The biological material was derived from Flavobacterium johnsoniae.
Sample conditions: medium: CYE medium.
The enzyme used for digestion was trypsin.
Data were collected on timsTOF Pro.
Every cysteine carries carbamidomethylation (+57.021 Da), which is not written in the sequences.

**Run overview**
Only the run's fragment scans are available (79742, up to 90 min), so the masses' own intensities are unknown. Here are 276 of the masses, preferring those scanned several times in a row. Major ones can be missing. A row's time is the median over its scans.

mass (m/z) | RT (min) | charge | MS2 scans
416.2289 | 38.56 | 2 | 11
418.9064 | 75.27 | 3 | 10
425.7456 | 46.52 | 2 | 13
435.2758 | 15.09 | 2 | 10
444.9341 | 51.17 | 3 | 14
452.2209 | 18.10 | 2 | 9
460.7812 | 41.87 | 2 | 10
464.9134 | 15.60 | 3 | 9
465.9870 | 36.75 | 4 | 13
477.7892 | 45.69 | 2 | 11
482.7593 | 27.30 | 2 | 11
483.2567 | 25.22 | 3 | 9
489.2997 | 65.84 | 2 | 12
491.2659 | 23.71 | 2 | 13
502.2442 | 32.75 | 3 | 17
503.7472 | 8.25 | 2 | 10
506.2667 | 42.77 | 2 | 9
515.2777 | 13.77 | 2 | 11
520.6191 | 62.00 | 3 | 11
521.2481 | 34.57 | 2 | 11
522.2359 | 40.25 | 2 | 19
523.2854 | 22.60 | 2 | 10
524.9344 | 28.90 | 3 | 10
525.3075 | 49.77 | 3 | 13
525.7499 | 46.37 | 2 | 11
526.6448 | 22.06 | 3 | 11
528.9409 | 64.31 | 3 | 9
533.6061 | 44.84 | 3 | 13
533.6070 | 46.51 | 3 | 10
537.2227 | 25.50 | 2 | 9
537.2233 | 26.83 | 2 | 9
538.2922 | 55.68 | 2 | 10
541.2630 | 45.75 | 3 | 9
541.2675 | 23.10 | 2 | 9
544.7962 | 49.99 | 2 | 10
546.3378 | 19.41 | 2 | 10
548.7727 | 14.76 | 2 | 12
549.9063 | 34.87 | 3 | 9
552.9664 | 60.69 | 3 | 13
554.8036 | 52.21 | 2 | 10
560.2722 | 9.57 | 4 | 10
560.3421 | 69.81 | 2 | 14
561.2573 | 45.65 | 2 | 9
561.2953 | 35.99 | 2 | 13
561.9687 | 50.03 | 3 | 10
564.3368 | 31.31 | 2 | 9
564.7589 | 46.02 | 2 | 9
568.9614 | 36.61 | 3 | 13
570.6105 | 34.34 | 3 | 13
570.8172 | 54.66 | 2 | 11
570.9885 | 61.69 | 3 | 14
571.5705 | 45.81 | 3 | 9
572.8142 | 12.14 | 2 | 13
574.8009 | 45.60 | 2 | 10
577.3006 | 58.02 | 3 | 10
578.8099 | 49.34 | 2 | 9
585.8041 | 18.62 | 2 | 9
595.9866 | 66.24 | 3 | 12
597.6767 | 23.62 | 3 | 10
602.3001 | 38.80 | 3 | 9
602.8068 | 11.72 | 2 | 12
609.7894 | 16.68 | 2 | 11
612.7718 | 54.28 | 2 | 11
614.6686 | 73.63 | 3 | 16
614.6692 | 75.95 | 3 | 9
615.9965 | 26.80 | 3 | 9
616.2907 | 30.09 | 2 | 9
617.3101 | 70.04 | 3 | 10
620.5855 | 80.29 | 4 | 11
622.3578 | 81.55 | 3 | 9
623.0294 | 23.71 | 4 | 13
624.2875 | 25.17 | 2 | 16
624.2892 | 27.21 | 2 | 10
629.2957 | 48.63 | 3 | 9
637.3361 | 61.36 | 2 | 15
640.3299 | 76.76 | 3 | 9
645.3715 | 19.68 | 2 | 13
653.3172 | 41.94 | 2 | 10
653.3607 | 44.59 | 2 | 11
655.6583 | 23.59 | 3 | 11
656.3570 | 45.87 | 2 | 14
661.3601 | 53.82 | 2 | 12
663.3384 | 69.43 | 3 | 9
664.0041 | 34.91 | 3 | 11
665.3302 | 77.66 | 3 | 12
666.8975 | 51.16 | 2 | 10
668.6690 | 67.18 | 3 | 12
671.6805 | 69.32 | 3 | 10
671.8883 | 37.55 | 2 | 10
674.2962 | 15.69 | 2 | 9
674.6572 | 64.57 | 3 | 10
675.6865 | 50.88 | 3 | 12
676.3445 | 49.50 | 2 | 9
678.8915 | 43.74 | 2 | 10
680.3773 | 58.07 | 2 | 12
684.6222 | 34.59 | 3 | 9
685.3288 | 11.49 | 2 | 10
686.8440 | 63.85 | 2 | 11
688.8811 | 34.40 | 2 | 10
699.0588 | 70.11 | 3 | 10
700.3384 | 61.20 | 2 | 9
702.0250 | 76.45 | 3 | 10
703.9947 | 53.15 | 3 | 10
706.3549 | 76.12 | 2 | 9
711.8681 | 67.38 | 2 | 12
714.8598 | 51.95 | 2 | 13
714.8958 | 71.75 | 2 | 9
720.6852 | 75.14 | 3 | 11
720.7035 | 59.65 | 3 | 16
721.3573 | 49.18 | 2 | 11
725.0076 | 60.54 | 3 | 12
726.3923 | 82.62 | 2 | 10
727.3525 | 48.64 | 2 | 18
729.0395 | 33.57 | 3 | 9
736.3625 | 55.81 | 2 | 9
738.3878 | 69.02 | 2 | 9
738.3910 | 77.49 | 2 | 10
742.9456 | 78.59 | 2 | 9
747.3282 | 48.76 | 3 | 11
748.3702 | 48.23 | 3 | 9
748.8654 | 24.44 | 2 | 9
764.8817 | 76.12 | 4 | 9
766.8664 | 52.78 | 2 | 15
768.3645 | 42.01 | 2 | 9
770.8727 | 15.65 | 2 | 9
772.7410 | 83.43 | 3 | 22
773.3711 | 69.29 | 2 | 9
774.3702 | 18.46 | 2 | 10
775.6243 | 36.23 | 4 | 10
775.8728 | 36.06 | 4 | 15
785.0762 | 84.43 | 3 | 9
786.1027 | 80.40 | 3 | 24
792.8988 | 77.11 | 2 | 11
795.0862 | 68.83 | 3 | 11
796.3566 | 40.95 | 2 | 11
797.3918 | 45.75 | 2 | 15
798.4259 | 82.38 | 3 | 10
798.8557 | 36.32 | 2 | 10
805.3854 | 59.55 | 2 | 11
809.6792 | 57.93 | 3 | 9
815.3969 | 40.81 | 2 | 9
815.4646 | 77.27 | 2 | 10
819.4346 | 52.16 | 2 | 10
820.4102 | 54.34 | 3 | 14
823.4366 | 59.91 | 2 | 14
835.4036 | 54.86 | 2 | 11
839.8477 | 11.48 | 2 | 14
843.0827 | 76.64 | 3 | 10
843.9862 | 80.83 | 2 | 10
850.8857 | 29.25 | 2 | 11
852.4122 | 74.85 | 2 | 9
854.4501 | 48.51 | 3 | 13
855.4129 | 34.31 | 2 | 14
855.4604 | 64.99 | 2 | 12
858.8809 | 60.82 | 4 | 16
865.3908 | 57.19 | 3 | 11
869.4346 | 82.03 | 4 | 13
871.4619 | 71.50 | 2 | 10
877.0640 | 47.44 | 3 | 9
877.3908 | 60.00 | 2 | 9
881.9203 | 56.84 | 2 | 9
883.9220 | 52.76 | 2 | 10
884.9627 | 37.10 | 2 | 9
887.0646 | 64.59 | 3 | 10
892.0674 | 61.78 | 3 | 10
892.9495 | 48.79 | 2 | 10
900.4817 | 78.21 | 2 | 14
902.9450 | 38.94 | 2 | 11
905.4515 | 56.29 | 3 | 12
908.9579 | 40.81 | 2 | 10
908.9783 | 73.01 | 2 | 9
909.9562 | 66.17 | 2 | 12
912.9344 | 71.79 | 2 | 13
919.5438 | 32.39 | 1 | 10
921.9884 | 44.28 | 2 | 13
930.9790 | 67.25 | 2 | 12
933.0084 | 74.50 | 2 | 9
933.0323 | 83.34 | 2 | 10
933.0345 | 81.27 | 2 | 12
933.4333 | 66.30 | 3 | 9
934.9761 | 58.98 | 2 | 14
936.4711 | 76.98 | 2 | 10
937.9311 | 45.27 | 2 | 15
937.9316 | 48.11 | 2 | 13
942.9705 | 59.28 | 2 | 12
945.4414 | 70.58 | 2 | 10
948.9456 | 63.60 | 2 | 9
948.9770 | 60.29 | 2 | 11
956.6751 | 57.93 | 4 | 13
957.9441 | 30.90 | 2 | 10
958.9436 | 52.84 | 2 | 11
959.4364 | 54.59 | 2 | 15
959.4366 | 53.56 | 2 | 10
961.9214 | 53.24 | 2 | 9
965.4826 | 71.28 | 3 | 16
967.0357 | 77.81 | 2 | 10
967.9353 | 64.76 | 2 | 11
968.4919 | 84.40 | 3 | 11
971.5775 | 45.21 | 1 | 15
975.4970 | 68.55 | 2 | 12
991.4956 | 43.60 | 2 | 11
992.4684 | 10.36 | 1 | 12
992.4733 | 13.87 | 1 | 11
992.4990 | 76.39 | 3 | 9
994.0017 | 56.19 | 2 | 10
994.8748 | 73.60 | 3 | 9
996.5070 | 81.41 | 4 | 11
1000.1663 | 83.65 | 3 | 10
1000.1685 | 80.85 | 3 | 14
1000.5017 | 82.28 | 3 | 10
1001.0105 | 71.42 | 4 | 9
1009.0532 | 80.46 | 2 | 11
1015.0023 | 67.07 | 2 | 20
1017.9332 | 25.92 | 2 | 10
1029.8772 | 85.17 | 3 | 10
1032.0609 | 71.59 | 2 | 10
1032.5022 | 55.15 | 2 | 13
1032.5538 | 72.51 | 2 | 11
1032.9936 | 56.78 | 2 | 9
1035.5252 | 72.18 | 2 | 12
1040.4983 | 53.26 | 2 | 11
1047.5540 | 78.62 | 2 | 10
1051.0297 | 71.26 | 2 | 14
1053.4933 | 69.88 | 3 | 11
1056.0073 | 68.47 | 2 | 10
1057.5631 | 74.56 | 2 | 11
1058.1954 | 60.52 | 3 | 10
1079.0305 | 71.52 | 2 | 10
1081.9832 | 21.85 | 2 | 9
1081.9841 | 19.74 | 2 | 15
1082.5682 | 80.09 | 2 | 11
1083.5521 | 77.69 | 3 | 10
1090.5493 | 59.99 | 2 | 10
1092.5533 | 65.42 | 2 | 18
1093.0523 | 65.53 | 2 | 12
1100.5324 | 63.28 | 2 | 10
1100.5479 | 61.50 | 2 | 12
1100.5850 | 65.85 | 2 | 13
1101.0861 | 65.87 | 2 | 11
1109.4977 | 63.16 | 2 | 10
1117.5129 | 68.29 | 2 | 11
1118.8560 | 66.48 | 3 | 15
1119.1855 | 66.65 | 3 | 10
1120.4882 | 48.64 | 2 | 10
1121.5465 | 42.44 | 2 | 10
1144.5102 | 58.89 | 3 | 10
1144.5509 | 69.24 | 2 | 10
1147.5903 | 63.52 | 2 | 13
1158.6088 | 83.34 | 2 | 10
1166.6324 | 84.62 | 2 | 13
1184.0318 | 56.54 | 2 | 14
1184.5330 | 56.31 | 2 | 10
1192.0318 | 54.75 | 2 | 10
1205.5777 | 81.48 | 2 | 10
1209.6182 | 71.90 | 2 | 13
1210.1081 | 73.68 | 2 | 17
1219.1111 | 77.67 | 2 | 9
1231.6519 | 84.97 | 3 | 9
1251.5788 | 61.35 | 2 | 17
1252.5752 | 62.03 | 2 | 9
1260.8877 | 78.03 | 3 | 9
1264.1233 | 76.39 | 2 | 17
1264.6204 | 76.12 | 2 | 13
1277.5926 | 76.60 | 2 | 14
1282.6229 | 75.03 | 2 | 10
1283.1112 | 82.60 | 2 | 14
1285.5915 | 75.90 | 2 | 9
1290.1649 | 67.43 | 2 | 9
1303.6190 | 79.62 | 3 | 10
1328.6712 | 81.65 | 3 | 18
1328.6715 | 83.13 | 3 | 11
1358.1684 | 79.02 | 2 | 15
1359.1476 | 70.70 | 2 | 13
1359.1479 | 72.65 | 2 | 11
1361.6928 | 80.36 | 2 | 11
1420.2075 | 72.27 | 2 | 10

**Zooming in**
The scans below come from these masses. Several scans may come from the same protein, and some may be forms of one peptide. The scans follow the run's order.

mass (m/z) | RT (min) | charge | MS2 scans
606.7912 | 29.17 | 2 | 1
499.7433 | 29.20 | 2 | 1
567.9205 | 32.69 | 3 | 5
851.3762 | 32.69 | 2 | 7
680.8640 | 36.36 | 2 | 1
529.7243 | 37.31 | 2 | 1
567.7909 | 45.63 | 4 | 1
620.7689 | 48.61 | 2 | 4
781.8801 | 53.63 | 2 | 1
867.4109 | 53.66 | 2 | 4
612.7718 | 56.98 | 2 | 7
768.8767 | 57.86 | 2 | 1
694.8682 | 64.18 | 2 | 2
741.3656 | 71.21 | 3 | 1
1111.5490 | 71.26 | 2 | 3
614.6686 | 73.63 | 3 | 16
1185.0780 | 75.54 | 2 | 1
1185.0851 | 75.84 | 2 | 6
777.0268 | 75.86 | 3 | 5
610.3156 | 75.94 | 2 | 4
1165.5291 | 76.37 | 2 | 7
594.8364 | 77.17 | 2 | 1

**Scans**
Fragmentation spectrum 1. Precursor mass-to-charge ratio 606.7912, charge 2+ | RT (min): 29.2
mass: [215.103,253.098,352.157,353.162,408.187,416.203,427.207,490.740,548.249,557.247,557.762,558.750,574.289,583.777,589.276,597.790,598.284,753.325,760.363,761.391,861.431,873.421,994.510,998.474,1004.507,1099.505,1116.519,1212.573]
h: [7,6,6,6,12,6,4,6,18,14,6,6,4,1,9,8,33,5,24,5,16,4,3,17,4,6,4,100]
Marked peaks:
y5 574.289
y6 760.363
y7 861.431
y8 998.474
y9^2+ 557.247
b2 215.103
b3 352.157
b6 753.325
y8-H2O^2+ 490.740
y9-H2O^2+ 548.249
precursor-H2O^2+ 597.790
precursor-NH3^2+ 598.284
precursor 1212.573
Top candidate: VDHTWNGVER (confidence 0.99)
Protein: Outer membrane receptor proteins, mostly Fe transport (SAMN05444388_101690, A0A1M5H4G5)

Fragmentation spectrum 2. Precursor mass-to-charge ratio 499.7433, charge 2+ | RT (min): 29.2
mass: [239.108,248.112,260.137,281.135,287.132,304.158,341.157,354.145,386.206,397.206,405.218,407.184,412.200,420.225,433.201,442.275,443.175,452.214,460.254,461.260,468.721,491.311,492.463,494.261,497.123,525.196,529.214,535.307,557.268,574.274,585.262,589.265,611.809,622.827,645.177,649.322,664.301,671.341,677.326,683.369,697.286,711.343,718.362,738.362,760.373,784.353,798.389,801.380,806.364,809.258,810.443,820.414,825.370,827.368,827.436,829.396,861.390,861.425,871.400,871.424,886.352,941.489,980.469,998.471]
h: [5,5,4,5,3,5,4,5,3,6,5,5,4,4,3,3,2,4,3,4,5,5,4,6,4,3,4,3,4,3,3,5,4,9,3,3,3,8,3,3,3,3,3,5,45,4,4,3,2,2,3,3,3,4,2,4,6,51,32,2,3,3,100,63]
Marked peaks:
y2 304.158
y4 460.254
y6 760.373
y7 861.425
y2-NH3 287.132
y3-NH3 386.206
y5-NH3 557.268
b3-H2O 407.184
b6-H2O 677.326
b7-H2O 806.364
Top candidate: HTWNGVER (confidence 0.98)
Protein: Outer membrane receptor proteins, mostly Fe transport (SAMN05444388_101690, A0A1M5H4G5)

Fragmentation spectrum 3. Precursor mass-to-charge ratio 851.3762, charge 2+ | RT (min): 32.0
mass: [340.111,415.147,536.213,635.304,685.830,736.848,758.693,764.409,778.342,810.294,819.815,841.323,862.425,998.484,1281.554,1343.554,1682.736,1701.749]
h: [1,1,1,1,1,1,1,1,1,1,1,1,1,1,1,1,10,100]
Marked peaks:
y8 998.484
y11^2+ 635.304
y12^2+ 685.830
b8 841.323
b4-H2O 415.147
precursor 1701.749
Top candidate: DN[+0.9840]TTGVDHTWNGVER (confidence 0.75)
Protein: Outer membrane receptor proteins, mostly Fe transport (SAMN05444388_101690, A0A1M5H4G5), if the peptide is right

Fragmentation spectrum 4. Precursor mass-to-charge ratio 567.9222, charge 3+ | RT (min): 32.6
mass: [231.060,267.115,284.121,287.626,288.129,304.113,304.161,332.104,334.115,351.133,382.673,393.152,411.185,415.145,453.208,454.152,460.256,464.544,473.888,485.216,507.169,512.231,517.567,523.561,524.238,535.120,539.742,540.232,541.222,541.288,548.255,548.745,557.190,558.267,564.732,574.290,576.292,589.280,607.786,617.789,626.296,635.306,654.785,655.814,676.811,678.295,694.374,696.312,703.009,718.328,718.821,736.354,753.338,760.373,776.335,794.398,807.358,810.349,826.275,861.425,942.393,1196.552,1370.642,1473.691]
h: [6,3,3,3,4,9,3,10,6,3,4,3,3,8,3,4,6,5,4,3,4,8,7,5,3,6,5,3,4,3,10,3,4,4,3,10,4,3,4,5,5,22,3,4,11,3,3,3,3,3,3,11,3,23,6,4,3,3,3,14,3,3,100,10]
Against scan 1, this peptide measures about 489.18 Da heavier. Shared peaks include scan 1's y5, y6 and y7.
Marked peaks:
y2 304.161
y4 460.256
y5 574.290
y6 760.373
y7 861.425
y11^2+ 635.306
y12 1370.642
y13^2+ 736.354
b2 231.060
b3 332.104
b9 942.393
b10^2+ 564.732
y9-H2O^2+ 548.255
y9-NH3^2+ 548.745
y11-H2O^2+ 626.296
y12-H2O^2+ 676.811
b4-H2O 415.145
a3 304.113
int VDHT 453.208
Top candidate: DN[+0.9840]TTGVDHTWNGVER (confidence 0.95)
Protein: Outer membrane receptor proteins, mostly Fe transport (SAMN05444388_101690, A0A1M5H4G5)

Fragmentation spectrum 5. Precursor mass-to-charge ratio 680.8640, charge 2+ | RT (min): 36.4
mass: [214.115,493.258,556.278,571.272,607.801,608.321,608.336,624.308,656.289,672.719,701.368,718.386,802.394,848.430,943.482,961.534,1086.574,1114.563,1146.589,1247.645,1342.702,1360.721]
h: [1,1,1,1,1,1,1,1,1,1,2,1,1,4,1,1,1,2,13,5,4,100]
Marked peaks:
y6 718.386
y9 1146.589
y10 1247.645
b8^2+ 493.258
b10^2+ 607.801
y6-NH3 701.368
y8-NH3 943.482
precursor 1360.721
Top candidate: ITWLERDAQTK (confidence 0.99)
Protein: Outer membrane receptor proteins, mostly Fe transport (SAMN05444388_101690, A0A1M5H4G5)

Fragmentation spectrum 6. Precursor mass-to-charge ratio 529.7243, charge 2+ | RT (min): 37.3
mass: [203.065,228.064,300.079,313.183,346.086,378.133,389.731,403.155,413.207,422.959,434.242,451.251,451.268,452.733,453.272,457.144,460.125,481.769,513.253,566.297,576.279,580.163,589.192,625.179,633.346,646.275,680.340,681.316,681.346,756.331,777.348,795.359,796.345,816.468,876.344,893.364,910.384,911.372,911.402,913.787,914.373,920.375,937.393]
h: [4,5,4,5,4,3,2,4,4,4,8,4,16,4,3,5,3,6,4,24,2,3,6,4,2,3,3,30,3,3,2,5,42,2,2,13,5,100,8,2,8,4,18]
Marked peaks:
y3 451.268
y4 566.297
y5 681.316
y6 796.345
y7 911.372
b3 378.133
y3-NH3 434.242
y7-H2O 893.364
int DDN[+0.9840] 346.086
Top candidate: FDDN[+0.9840]DYLR (confidence 0.99)
Protein: Outer membrane receptor proteins, mostly Fe transport (SAMN05444388_101690, A0A1M5H4G5)

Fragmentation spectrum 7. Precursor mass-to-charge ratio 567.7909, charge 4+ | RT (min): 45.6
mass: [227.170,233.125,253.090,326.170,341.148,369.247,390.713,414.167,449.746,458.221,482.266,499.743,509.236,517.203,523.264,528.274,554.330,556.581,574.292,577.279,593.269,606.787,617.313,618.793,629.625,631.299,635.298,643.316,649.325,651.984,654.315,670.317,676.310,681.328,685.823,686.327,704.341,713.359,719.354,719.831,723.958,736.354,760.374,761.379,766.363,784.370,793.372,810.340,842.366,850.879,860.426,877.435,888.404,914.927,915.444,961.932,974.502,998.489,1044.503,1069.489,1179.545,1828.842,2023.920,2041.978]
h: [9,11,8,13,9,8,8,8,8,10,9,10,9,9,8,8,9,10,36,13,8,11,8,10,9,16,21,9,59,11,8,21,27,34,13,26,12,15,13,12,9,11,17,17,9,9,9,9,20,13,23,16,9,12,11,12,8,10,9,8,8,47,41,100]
Compared with scan 1, the neutral mass is about 1055.57 Da heavier. Recurring here: that scan's y5, y6 and y8.
Marked peaks:
y5 574.292
y6 760.374
y8 998.489
y8^2+ 499.743
y10^2+ 606.787
y11^2+ 635.298
y12^2+ 685.823
y13^2+ 736.354
y14^2+ 793.372
y15^2+ 850.879
y16 1828.842
y16^2+ 914.927
y17^3+ 643.316
y18 2041.978
y18^3+ 681.328
b8^2+ 449.746
y14-H2O^2+ 784.370
y15-NH3^2+ 842.366
y18-H2O 2023.920
b7-NH3^2+ 390.713
int DH 253.090
Top candidate: LLNVKDNTTGVDHTWNGVER (confidence 0.99)
Protein: Outer membrane receptor proteins, mostly Fe transport (SAMN05444388_101690, A0A1M5H4G5)

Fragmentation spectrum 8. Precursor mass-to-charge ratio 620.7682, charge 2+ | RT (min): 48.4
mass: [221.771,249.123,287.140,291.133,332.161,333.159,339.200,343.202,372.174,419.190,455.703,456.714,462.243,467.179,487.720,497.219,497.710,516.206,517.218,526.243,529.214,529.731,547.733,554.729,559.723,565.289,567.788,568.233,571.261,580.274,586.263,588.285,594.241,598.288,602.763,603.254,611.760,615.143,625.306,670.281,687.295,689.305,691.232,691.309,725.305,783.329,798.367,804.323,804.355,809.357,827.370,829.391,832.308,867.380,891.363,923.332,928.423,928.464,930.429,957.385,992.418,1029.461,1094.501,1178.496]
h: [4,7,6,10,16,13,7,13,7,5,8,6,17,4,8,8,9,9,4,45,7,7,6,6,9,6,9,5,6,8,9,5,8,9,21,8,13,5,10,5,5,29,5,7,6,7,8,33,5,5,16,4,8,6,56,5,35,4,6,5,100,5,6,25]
Marked peaks:
y4 526.243
y5 689.305
y6 804.323
y7 891.363
y8 992.418
b2 249.123
y4-CH4SO 462.243
y5-CH4SO 625.306
y7-CH4SO 827.370
y9-CH4SO 1029.461
b3-H2O 332.161
b4-H2O 419.190
precursor-H2O^2+ 611.760
int TSDY 467.179
Top candidate: FTTSDYGM[+15.9949]FR (confidence 0.99)
Protein: Outer membrane receptor proteins, mostly Fe transport (SAMN05444388_101690, A0A1M5H4G5)

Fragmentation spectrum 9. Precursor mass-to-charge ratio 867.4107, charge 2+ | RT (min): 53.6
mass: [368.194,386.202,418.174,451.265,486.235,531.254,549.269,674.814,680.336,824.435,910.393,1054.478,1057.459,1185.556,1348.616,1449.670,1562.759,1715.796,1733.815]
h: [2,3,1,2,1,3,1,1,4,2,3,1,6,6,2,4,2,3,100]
Marked peaks:
y3 451.265
y5 680.336
y7 910.393
y8 1057.459
y9 1185.556
y10 1348.616
y10^2+ 674.814
y11 1449.670
y12 1562.759
b4 386.202
b5 549.269
b7 824.435
b9 1054.478
b4-H2O 368.194
b5-H2O 531.254
precursor 1733.815
Top candidate: GNITYKFDDNDYLR (confidence 0.99)
Protein: Outer membrane receptor proteins, mostly Fe transport (SAMN05444388_101690, A0A1M5H4G5)

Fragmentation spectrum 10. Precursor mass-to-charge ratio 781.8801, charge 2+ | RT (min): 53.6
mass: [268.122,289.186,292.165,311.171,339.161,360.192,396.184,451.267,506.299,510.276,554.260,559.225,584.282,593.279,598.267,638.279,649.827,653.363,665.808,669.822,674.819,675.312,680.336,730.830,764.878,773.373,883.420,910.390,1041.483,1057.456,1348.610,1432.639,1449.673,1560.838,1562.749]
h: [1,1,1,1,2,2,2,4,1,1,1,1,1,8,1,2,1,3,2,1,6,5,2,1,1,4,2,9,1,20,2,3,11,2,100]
Compared with scan 9, this peptide measures about 171.06 Da lighter. Shared peaks include scan 9's y3, y5, y7, y8, y10, y10^2+ and y11. Moved by the same mass: scan 9's b7 to 653.363 (b5 here), b9 to 883.420 (b7 here).
Marked peaks:
y3 451.267
y5 680.336
y7 910.390
y8 1057.456
y9^2+ 593.279
y10 1348.610
y10^2+ 674.819
y11 1449.673
b4 506.299
b5 653.363
b7 883.420
b10^2+ 638.279
y9-H2O^2+ 584.282
y10-H2O^2+ 665.808
y11-NH3 1432.639
b3-H2O 360.192
precursor-NH3^2+ 773.373
precursor 1562.749
int YKFD 554.260
Top candidate: ITYKFDDNDYLR (confidence 0.99)
Protein: Outer membrane receptor proteins, mostly Fe transport (SAMN05444388_101690, A0A1M5H4G5)

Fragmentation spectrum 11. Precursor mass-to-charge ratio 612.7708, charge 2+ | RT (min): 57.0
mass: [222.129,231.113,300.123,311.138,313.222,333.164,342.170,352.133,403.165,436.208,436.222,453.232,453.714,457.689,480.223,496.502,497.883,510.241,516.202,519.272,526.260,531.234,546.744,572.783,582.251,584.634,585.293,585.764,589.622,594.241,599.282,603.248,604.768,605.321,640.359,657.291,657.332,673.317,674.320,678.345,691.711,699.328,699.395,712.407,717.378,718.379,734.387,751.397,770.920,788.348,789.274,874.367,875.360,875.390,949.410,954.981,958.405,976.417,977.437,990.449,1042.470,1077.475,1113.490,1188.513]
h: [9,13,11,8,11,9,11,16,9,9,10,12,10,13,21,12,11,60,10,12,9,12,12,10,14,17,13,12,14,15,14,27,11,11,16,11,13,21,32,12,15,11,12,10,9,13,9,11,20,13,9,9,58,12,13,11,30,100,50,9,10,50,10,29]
Against scan 8, the neutral mass is about 15.99 Da lighter. Moved by the same mass: that scan's y5 to 673.317, y7 to 875.360, y8 to 976.417.
Marked peaks:
y3 453.232
y5 673.317
y6 788.348
y7 875.360
y8 976.417
y9 1077.475
y3-NH3 436.208
y8-H2O 958.405
b2-H2O 231.113
int YGM 352.133
Top candidate: FTTSDYGMFR (confidence 0.99)
Protein: Outer membrane receptor proteins, mostly Fe transport (SAMN05444388_101690, A0A1M5H4G5)

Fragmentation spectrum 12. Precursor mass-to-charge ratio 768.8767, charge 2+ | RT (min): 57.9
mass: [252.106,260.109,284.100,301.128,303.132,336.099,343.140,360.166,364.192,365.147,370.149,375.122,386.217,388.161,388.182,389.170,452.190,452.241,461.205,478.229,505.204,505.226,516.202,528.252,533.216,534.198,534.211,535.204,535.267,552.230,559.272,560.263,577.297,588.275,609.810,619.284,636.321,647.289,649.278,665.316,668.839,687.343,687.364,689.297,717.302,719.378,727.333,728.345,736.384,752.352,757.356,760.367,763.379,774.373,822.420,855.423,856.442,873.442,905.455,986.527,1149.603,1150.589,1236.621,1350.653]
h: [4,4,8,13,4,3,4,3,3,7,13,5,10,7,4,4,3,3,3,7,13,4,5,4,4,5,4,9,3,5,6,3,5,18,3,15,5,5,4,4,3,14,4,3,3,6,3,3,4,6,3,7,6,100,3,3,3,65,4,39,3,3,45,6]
Marked peaks:
y3 386.217
y5 588.275
y6 687.343
y7 774.373
y8 873.442
y9 986.527
y10 1149.603
y11 1236.621
y12 1350.653
b2 301.128
b3 388.161
b6 763.379
y7-NH3 757.356
y8-H2O 855.423
y11-H2O^2+ 609.810
b2-NH3 284.100
b3-H2O 370.149
b4-H2O 533.216
b4-NH3 534.198
b5-NH3 647.289
a3 360.166
precursor-NH3^2+ 760.367
int NSY 365.147
int SVSD 389.170
int NSYL 478.229
Top candidate: WNSYLVSVSDNPR (confidence 0.99)
Protein: Outer membrane receptor proteins, mostly Fe transport (SAMN05444388_101690, A0A1M5H4G5)

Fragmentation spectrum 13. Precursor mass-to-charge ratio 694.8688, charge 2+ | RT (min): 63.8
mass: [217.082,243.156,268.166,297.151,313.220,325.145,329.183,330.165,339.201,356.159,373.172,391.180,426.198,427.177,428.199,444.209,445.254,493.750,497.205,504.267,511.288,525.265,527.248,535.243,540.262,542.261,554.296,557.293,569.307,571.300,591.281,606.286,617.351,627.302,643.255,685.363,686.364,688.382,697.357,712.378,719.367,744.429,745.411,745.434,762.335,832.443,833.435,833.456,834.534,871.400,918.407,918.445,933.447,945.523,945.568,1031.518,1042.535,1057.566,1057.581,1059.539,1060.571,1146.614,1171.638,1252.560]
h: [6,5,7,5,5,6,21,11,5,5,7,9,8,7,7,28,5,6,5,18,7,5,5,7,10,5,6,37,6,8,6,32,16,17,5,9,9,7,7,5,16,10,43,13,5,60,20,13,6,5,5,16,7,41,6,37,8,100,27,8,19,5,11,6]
Marked peaks:
y3 391.180
y4 504.267
y5 617.351
y6 688.382
y7 745.411
y8 832.443
y9 945.523
b2 217.082
b3 330.165
b4 444.209
b5 557.293
y3-H2O 373.172
y10-NH3 1042.535
b4-H2O 426.198
b4-NH3 427.177
b5-NH3 540.262
b6-NH3 627.302
int LSGA 329.183
Top candidate: TDLNLSGALIQ[+0.9840]DK (confidence 0.98)
Protein: Outer membrane receptor proteins, mostly Fe transport (SAMN05444388_101690, A0A1M5H4G5)

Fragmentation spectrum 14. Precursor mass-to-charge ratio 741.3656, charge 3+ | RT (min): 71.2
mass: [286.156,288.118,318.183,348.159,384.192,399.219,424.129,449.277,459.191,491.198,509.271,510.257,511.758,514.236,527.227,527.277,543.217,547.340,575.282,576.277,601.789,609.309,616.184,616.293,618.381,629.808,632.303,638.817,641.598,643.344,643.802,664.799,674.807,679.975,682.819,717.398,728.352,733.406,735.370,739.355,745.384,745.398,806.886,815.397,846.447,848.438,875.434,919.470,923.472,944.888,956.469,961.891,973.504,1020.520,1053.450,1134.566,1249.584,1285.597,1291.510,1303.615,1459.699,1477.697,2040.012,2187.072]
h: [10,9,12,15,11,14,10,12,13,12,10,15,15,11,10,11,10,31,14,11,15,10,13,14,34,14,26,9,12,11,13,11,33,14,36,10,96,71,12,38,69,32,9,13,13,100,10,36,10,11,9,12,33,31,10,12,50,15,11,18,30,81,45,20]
Marked peaks:
y5 547.340
y6 618.381
y7 733.406
y8 848.438
y9 919.470
y10 1020.520
y11 1134.566
b3 348.159
b5 576.277
b12 1303.615
y12-NH3^2+ 616.293
y14-NH3 1459.699
y16-NH3^2+ 815.397
b7-H2O 728.352
b9-H2O 956.469
b12-H2O 1285.597
precursor-H2O^3+ 735.370
int TAD 288.118
Top candidate: FAEDLGILDNNTADDAVTTVK (confidence 0.90)
Protein: Outer membrane receptor proteins, mostly Fe transport (SAMN05444388_101690, A0A1M5H4G5) (or a close relative)

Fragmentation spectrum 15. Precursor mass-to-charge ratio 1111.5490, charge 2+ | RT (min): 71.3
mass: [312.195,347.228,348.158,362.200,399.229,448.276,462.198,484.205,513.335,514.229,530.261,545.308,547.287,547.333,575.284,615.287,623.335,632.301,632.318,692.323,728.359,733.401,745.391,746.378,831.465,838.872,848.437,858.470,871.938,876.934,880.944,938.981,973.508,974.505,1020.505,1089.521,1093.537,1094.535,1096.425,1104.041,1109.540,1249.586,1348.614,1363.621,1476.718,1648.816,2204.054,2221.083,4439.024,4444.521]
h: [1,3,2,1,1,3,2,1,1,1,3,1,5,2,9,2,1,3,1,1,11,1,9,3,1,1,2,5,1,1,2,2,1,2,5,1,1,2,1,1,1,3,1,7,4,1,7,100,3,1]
The same neutral mass as scan 14, in a different charge state and at about the same time. Recurring here: scan 14's b3, y7, y8 and y10.
Marked peaks:
y3 347.228
y4 448.276
y7 733.401
y8 848.437
y10 1020.505
y13 1363.621
y14 1476.718
b3 348.158
b7 746.378
y17-NH3^2+ 871.938
b6-H2O 615.287
b7-H2O 728.359
Top candidate: FAEDLGILDNNTADDAVTTVK (confidence 0.85)
Protein: Outer membrane receptor proteins, mostly Fe transport (SAMN05444388_101690, A0A1M5H4G5) (or a close relative)

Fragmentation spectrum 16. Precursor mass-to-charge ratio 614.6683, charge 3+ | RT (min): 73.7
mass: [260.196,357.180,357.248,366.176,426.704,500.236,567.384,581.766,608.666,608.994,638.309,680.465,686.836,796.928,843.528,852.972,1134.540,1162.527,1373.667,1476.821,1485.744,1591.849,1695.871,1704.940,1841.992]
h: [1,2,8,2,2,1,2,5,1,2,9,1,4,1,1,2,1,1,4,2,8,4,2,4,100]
Marked peaks:
y2 260.196
y3 357.248
y5 567.384
y6 680.465
y7 843.528
y12 1476.821
y13 1591.849
y14 1704.940
y14^2+ 852.972
b3 366.176
b7^2+ 426.704
b8^2+ 500.236
b9 1162.527
b9^2+ 581.766
b10^2+ 638.309
b11^2+ 686.836
b12 1485.744
b14 1695.871
precursor-H2O^3+ 608.666
precursor-NH3^3+ 608.994
precursor 1841.992
Top candidate: HLDDRNTFYLPIPLK (confidence 0.99)
Protein: Outer membrane receptor proteins, mostly Fe transport (SAMN05444388_101690, A0A1M5H4G5)

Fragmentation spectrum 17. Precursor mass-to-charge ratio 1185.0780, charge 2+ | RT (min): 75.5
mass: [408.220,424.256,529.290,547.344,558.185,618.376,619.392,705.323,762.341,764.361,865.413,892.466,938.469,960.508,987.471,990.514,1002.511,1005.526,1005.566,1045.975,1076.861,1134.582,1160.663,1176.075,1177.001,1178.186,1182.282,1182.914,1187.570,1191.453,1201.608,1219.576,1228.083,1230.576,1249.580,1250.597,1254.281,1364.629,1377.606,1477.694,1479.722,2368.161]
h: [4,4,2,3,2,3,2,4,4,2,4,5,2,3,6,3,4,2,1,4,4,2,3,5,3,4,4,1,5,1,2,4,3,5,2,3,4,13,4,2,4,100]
Marked peaks:
y5 547.344
y6 618.376
y12 1249.580
y13 1364.629
y14 1477.694
y19^2+ 1002.511
b8 892.466
b9 1005.526
b6-NH3 705.323
b7-NH3 762.341
precursor-H2O^2+ 1176.075
Top candidate: FFAENLGILDNN[+0.9840]TADDAVTTVK (confidence 0.50); else FFAENLGILDN[+0.9840]NTADDAVTTVK (confidence 0.35)
The peaks do not settle the modification site.
Protein: Outer membrane receptor proteins, mostly Fe transport (SAMN05444388_101690, A0A1M5H4G5)

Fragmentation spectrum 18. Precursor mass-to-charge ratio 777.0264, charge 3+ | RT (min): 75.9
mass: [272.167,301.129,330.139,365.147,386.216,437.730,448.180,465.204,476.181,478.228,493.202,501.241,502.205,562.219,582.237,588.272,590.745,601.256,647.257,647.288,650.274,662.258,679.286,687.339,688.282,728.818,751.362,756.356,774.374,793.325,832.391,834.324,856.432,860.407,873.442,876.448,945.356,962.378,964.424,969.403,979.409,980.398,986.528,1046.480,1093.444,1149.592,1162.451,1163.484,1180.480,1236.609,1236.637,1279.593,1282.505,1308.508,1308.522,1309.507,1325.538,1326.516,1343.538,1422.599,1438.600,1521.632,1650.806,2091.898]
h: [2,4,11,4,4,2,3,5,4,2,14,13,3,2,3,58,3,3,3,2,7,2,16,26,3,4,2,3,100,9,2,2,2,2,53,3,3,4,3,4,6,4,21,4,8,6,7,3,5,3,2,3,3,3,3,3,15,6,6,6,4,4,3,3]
Compared with scan 12, the neutral mass is about 792.32 Da heavier. The peaks in common include that scan's y3, y5, y6, y7, y8, y9, y10 and y11. Moved by the same mass: that scan's b2 to 1093.444 (b8 here), b3 to 1180.480 (b9 here).
Marked peaks:
y2 272.167
y3 386.216
y4 501.241
y5 588.272
y6 687.339
y7 774.374
y8 873.442
y9 986.528
y10 1149.592
y11 1236.609
y14 1650.806
b3 330.139
b4 493.202
b5 679.286
b6 793.325
b7 979.409
b8 1093.444
b9 1180.480
b10 1343.538
y7-H2O 756.356
b4-NH3 476.181
b5-NH3 662.258
b7-NH3 962.378
b9-H2O 1162.451
b10-H2O 1325.538
b10-NH3 1326.516
b11-H2O 1438.600
int WN 301.129
int NSY 365.147
int NSYL 478.228
int NWNS 502.205
int YWNW 650.274
Top candidate: SNQYWNWNSYLVSVSDNPR (confidence 0.99)
Protein: Outer membrane receptor proteins, mostly Fe transport (SAMN05444388_101690, A0A1M5H4G5)

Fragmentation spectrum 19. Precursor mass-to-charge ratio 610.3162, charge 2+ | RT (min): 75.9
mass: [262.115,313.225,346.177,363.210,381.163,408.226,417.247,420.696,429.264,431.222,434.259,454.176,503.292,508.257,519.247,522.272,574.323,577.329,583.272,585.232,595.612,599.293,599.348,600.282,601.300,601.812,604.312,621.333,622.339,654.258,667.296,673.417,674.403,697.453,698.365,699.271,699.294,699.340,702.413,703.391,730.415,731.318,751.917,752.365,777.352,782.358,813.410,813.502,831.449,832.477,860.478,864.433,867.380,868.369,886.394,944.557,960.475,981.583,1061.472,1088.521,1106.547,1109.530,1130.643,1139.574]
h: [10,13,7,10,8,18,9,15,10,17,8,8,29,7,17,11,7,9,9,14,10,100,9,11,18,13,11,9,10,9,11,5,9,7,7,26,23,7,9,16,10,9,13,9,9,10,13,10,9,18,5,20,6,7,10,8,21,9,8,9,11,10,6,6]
Marked peaks:
y5 599.293
y6 698.365
y9 1106.547
b3 408.226
b4 522.272
b5 621.333
b5-NH3 604.312
b8-H2O 864.433
precursor-H2O^2+ 601.300
precursor-NH3^2+ 601.812
int FFNV 508.257
Top candidate: LFFNVGGFYR (confidence 0.90)
Protein: Outer membrane receptor proteins, mostly Fe transport (SAMN05444388_101690, A0A1M5H4G5)

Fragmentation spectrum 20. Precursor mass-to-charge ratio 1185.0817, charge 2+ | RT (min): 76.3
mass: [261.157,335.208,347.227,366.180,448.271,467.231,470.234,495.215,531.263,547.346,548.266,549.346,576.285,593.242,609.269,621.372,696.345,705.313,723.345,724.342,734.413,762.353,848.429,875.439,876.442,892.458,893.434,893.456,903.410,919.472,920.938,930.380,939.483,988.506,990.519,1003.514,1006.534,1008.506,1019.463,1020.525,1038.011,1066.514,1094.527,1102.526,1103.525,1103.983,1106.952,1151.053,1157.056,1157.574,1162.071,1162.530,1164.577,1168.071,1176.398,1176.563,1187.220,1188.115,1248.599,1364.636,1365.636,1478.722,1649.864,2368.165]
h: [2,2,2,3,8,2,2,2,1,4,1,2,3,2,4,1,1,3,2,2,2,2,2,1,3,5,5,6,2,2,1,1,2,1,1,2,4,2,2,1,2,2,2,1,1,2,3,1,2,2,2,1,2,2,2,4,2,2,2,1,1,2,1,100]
Against scan 15, this peptide measures about 147.07 Da heavier. Shared peaks include scan 15's y3, y4, y8 and y10. Shifted by that mass: scan 15's b3 to 495.215 (b4 here), b7 to 893.434 (b8 here).
Marked peaks:
y3 347.227
y4 448.271
y5 547.346
y8 848.429
y9 919.472
y10 1020.525
y12 1248.599
y20^2+ 1038.011
b3 366.180
b4 495.215
b6 723.345
b8 893.434
b9 1006.534
y10-NH3 1003.514
y21-H2O^2+ 1102.526
b6-H2O 705.313
b7-H2O 762.353
b8-H2O 875.439
b9-H2O 988.506
b10-H2O 1103.525
a4 467.231
precursor-NH3^2+ 1176.563
Top candidate: FFAEDLGILDNNTADDAVTTVK (confidence 0.99)
Protein: Outer membrane receptor proteins, mostly Fe transport (SAMN05444388_101690, A0A1M5H4G5) (or a close relative)

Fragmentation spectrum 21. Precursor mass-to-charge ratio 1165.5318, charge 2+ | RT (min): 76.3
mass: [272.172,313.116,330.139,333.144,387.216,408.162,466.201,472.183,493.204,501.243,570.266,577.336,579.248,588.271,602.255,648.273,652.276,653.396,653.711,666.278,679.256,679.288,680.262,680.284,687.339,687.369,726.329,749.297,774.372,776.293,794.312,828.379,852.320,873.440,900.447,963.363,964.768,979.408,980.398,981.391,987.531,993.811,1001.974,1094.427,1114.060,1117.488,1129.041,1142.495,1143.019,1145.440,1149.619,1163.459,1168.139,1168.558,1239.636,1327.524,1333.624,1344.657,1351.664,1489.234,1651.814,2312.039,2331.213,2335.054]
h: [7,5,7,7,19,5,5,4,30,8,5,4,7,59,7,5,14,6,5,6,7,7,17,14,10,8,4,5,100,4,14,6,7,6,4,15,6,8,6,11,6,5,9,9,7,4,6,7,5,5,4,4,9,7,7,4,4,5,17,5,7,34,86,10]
Compared with scan 18, this peptide measures about 0.99 Da heavier. Recurring here: that scan's b4, b5, y2, y4, y5, y6, y7 and y8. Shifted by that mass: scan 18's b6 to 794.312, b7 to 980.398, b8 to 1094.427.
Marked peaks:
y2 272.172
y4 501.243
y5 588.271
y6 687.339
y7 774.372
y8 873.440
b3 330.139
b4 493.204
b5 679.288
b6 794.312
b7 980.398
b8 1094.427
y5-H2O 570.266
y12-NH3 1333.624
b3-NH3 313.116
b6-H2O 776.293
b7-NH3 963.363
b9-H2O 1163.459
b10-NH3 1327.524
Top candidate: SNQYWN[+0.9840]WNSYLVSVSDNPR (confidence 0.65); else SNQYWNWN[+0.9840]SYLVSVSDNPR (confidence 0.30)
The peaks do not settle the modification site.
Protein: Outer membrane receptor proteins, mostly Fe transport (SAMN05444388_101690, A0A1M5H4G5)

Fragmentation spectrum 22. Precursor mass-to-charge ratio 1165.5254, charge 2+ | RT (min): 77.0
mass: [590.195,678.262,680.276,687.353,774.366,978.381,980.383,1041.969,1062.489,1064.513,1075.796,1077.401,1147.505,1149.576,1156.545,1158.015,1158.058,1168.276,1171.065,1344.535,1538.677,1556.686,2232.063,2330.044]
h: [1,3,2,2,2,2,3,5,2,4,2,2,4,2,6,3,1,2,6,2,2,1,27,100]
Against scan 18, this peptide measures about 0.98 Da heavier. Recurring here: scan 18's y6, y7 and y10. Shifted by that mass: scan 18's b5 to 680.276, b7 to 980.383, b10 to 1344.535.
Marked peaks:
y6 687.353
y7 774.366
y10 1149.576
y17^2+ 1064.513
b5 680.276
b7 980.383
b10 1344.535
b12 1556.686
b8-NH3 1077.401
b12-H2O 1538.677
precursor-H2O^2+ 1156.545
precursor 2330.044
Top candidate: SN[+0.9840]QYWNWNSYLVSVSDNPR (confidence 0.65); else SNQ[+0.9840]YWNWNSYLVSVSDNPR (confidence 0.15)
The peaks do not settle the modification site.
Protein: Outer membrane receptor proteins, mostly Fe transport (SAMN05444388_101690, A0A1M5H4G5)

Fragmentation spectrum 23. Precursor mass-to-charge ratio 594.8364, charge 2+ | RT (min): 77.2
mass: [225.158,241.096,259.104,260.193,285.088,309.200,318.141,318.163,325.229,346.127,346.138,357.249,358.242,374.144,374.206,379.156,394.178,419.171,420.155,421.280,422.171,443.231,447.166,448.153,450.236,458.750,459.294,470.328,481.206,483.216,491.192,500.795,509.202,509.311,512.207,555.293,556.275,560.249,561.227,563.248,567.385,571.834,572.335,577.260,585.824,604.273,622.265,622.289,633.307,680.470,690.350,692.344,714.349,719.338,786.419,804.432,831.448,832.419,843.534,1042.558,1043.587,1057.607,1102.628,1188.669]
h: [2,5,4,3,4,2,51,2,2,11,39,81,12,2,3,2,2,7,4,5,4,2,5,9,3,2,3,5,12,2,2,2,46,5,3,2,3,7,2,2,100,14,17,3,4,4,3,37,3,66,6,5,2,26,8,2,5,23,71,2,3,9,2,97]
Compared with scan 16, the neutral mass is about 653.32 Da lighter. Shared peaks include scan 16's y2, y3, y5, y6 and y7. Moved by the same mass: scan 16's b9 to 509.202 (b4 here), b12 to 832.419 (b7 here), b14 to 1042.558 (b9 here).
Marked peaks:
y2 260.193
y3 357.249
y4 470.328
y5 567.385
y6 680.470
y7 843.534
b3 346.138
b4 509.202
b5 622.289
b6 719.338
b7 832.419
b9 1042.558
b4-H2O 491.192
b5-H2O 604.273
a3 318.141
a4 481.206
a7 804.432
precursor-H2O^2+ 585.824
precursor 1188.669
int YLP 374.206
int LPIP 421.280
Top candidate: N[-17.0265]TFYLPIPLK (confidence 0.70)
Protein: Outer membrane receptor proteins, mostly Fe transport (SAMN05444388_101690, A0A1M5H4G5), if the peptide is right

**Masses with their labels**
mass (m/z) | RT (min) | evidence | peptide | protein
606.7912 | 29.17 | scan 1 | VDHTWNGVER | Outer membrane receptor proteins, mostly Fe transport (A0A1M5H4G5)
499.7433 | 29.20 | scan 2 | HTWNGVER | Outer membrane receptor proteins, mostly Fe transport (A0A1M5H4G5)
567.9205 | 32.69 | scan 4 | DN[+0.9840]TTGVDHTWNGVER | Outer membrane receptor proteins, mostly Fe transport (A0A1M5H4G5)
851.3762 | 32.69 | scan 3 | DN[+0.9840]TTGVDHTWNGVER (uncertain) | Outer membrane receptor proteins, mostly Fe transport (A0A1M5H4G5), if the peptide is right
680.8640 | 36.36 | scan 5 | ITWLERDAQTK | Outer membrane receptor proteins, mostly Fe transport (A0A1M5H4G5)
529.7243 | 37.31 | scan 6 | FDDN[+0.9840]DYLR | Outer membrane receptor proteins, mostly Fe transport (A0A1M5H4G5)
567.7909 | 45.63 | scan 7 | LLNVKDNTTGVDHTWNGVER | Outer membrane receptor proteins, mostly Fe transport (A0A1M5H4G5)
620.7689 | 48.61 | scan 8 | FTTSDYGM[+15.9949]FR | Outer membrane receptor proteins, mostly Fe transport (A0A1M5H4G5)
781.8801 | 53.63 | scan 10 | ITYKFDDNDYLR | Outer membrane receptor proteins, mostly Fe transport (A0A1M5H4G5)
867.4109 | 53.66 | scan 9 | GNITYKFDDNDYLR | Outer membrane receptor proteins, mostly Fe transport (A0A1M5H4G5)
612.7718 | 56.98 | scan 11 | FTTSDYGMFR | Outer membrane receptor proteins, mostly Fe transport (A0A1M5H4G5)
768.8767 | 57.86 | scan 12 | WNSYLVSVSDNPR | Outer membrane receptor proteins, mostly Fe transport (A0A1M5H4G5)
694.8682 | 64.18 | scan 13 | TDLNLSGALIQ[+0.9840]DK | Outer membrane receptor proteins, mostly Fe transport (A0A1M5H4G5)
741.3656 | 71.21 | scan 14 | FAEDLGILDNNTADDAVTTVK | Outer membrane receptor proteins, mostly Fe transport (A0A1M5H4G5) (or a close relative)
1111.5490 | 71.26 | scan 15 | FAEDLGILDNNTADDAVTTVK | Outer membrane receptor proteins, mostly Fe transport (A0A1M5H4G5) (or a close relative)
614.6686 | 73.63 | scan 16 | HLDDRNTFYLPIPLK | Outer membrane receptor proteins, mostly Fe transport (A0A1M5H4G5)
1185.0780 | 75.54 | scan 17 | FFAENLGILDNN[+0.9840]TADDAVTTVK (site uncertain) | Outer membrane receptor proteins, mostly Fe transport (A0A1M5H4G5)
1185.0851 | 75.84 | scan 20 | FFAEDLGILDNNTADDAVTTVK | Outer membrane receptor proteins, mostly Fe transport (A0A1M5H4G5) (or a close relative)
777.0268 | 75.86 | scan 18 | SNQYWNWNSYLVSVSDNPR | Outer membrane receptor proteins, mostly Fe transport (A0A1M5H4G5)
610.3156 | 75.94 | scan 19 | LFFNVGGFYR | Outer membrane receptor proteins, mostly Fe transport (A0A1M5H4G5)
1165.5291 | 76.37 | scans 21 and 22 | SN[+0.9840]QYWNWNSYLVSVSDNPR (site uncertain) | Outer membrane receptor proteins, mostly Fe transport (A0A1M5H4G5)
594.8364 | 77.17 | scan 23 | N[-17.0265]TFYLPIPLK (uncertain) | Outer membrane receptor proteins, mostly Fe transport (A0A1M5H4G5), if the peptide is right

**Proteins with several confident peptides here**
- Scans 1, 2, 4, 5, 6, 7, 8, 9, 10, 11, 12, 13, 14, 15, 16, 17, 18, 19, 20, 21 and 22: 17 peptides of Outer membrane receptor proteins, mostly Fe transport (SAMN05444388_101690, A0A1M5H4G5). These scans cover residues 257-289, 309-322, 327-341, 505-554 and 594-615 of its 879 residues. 2 of the peptides could also come from a close relative. Scans 3 and 23 may belong here too.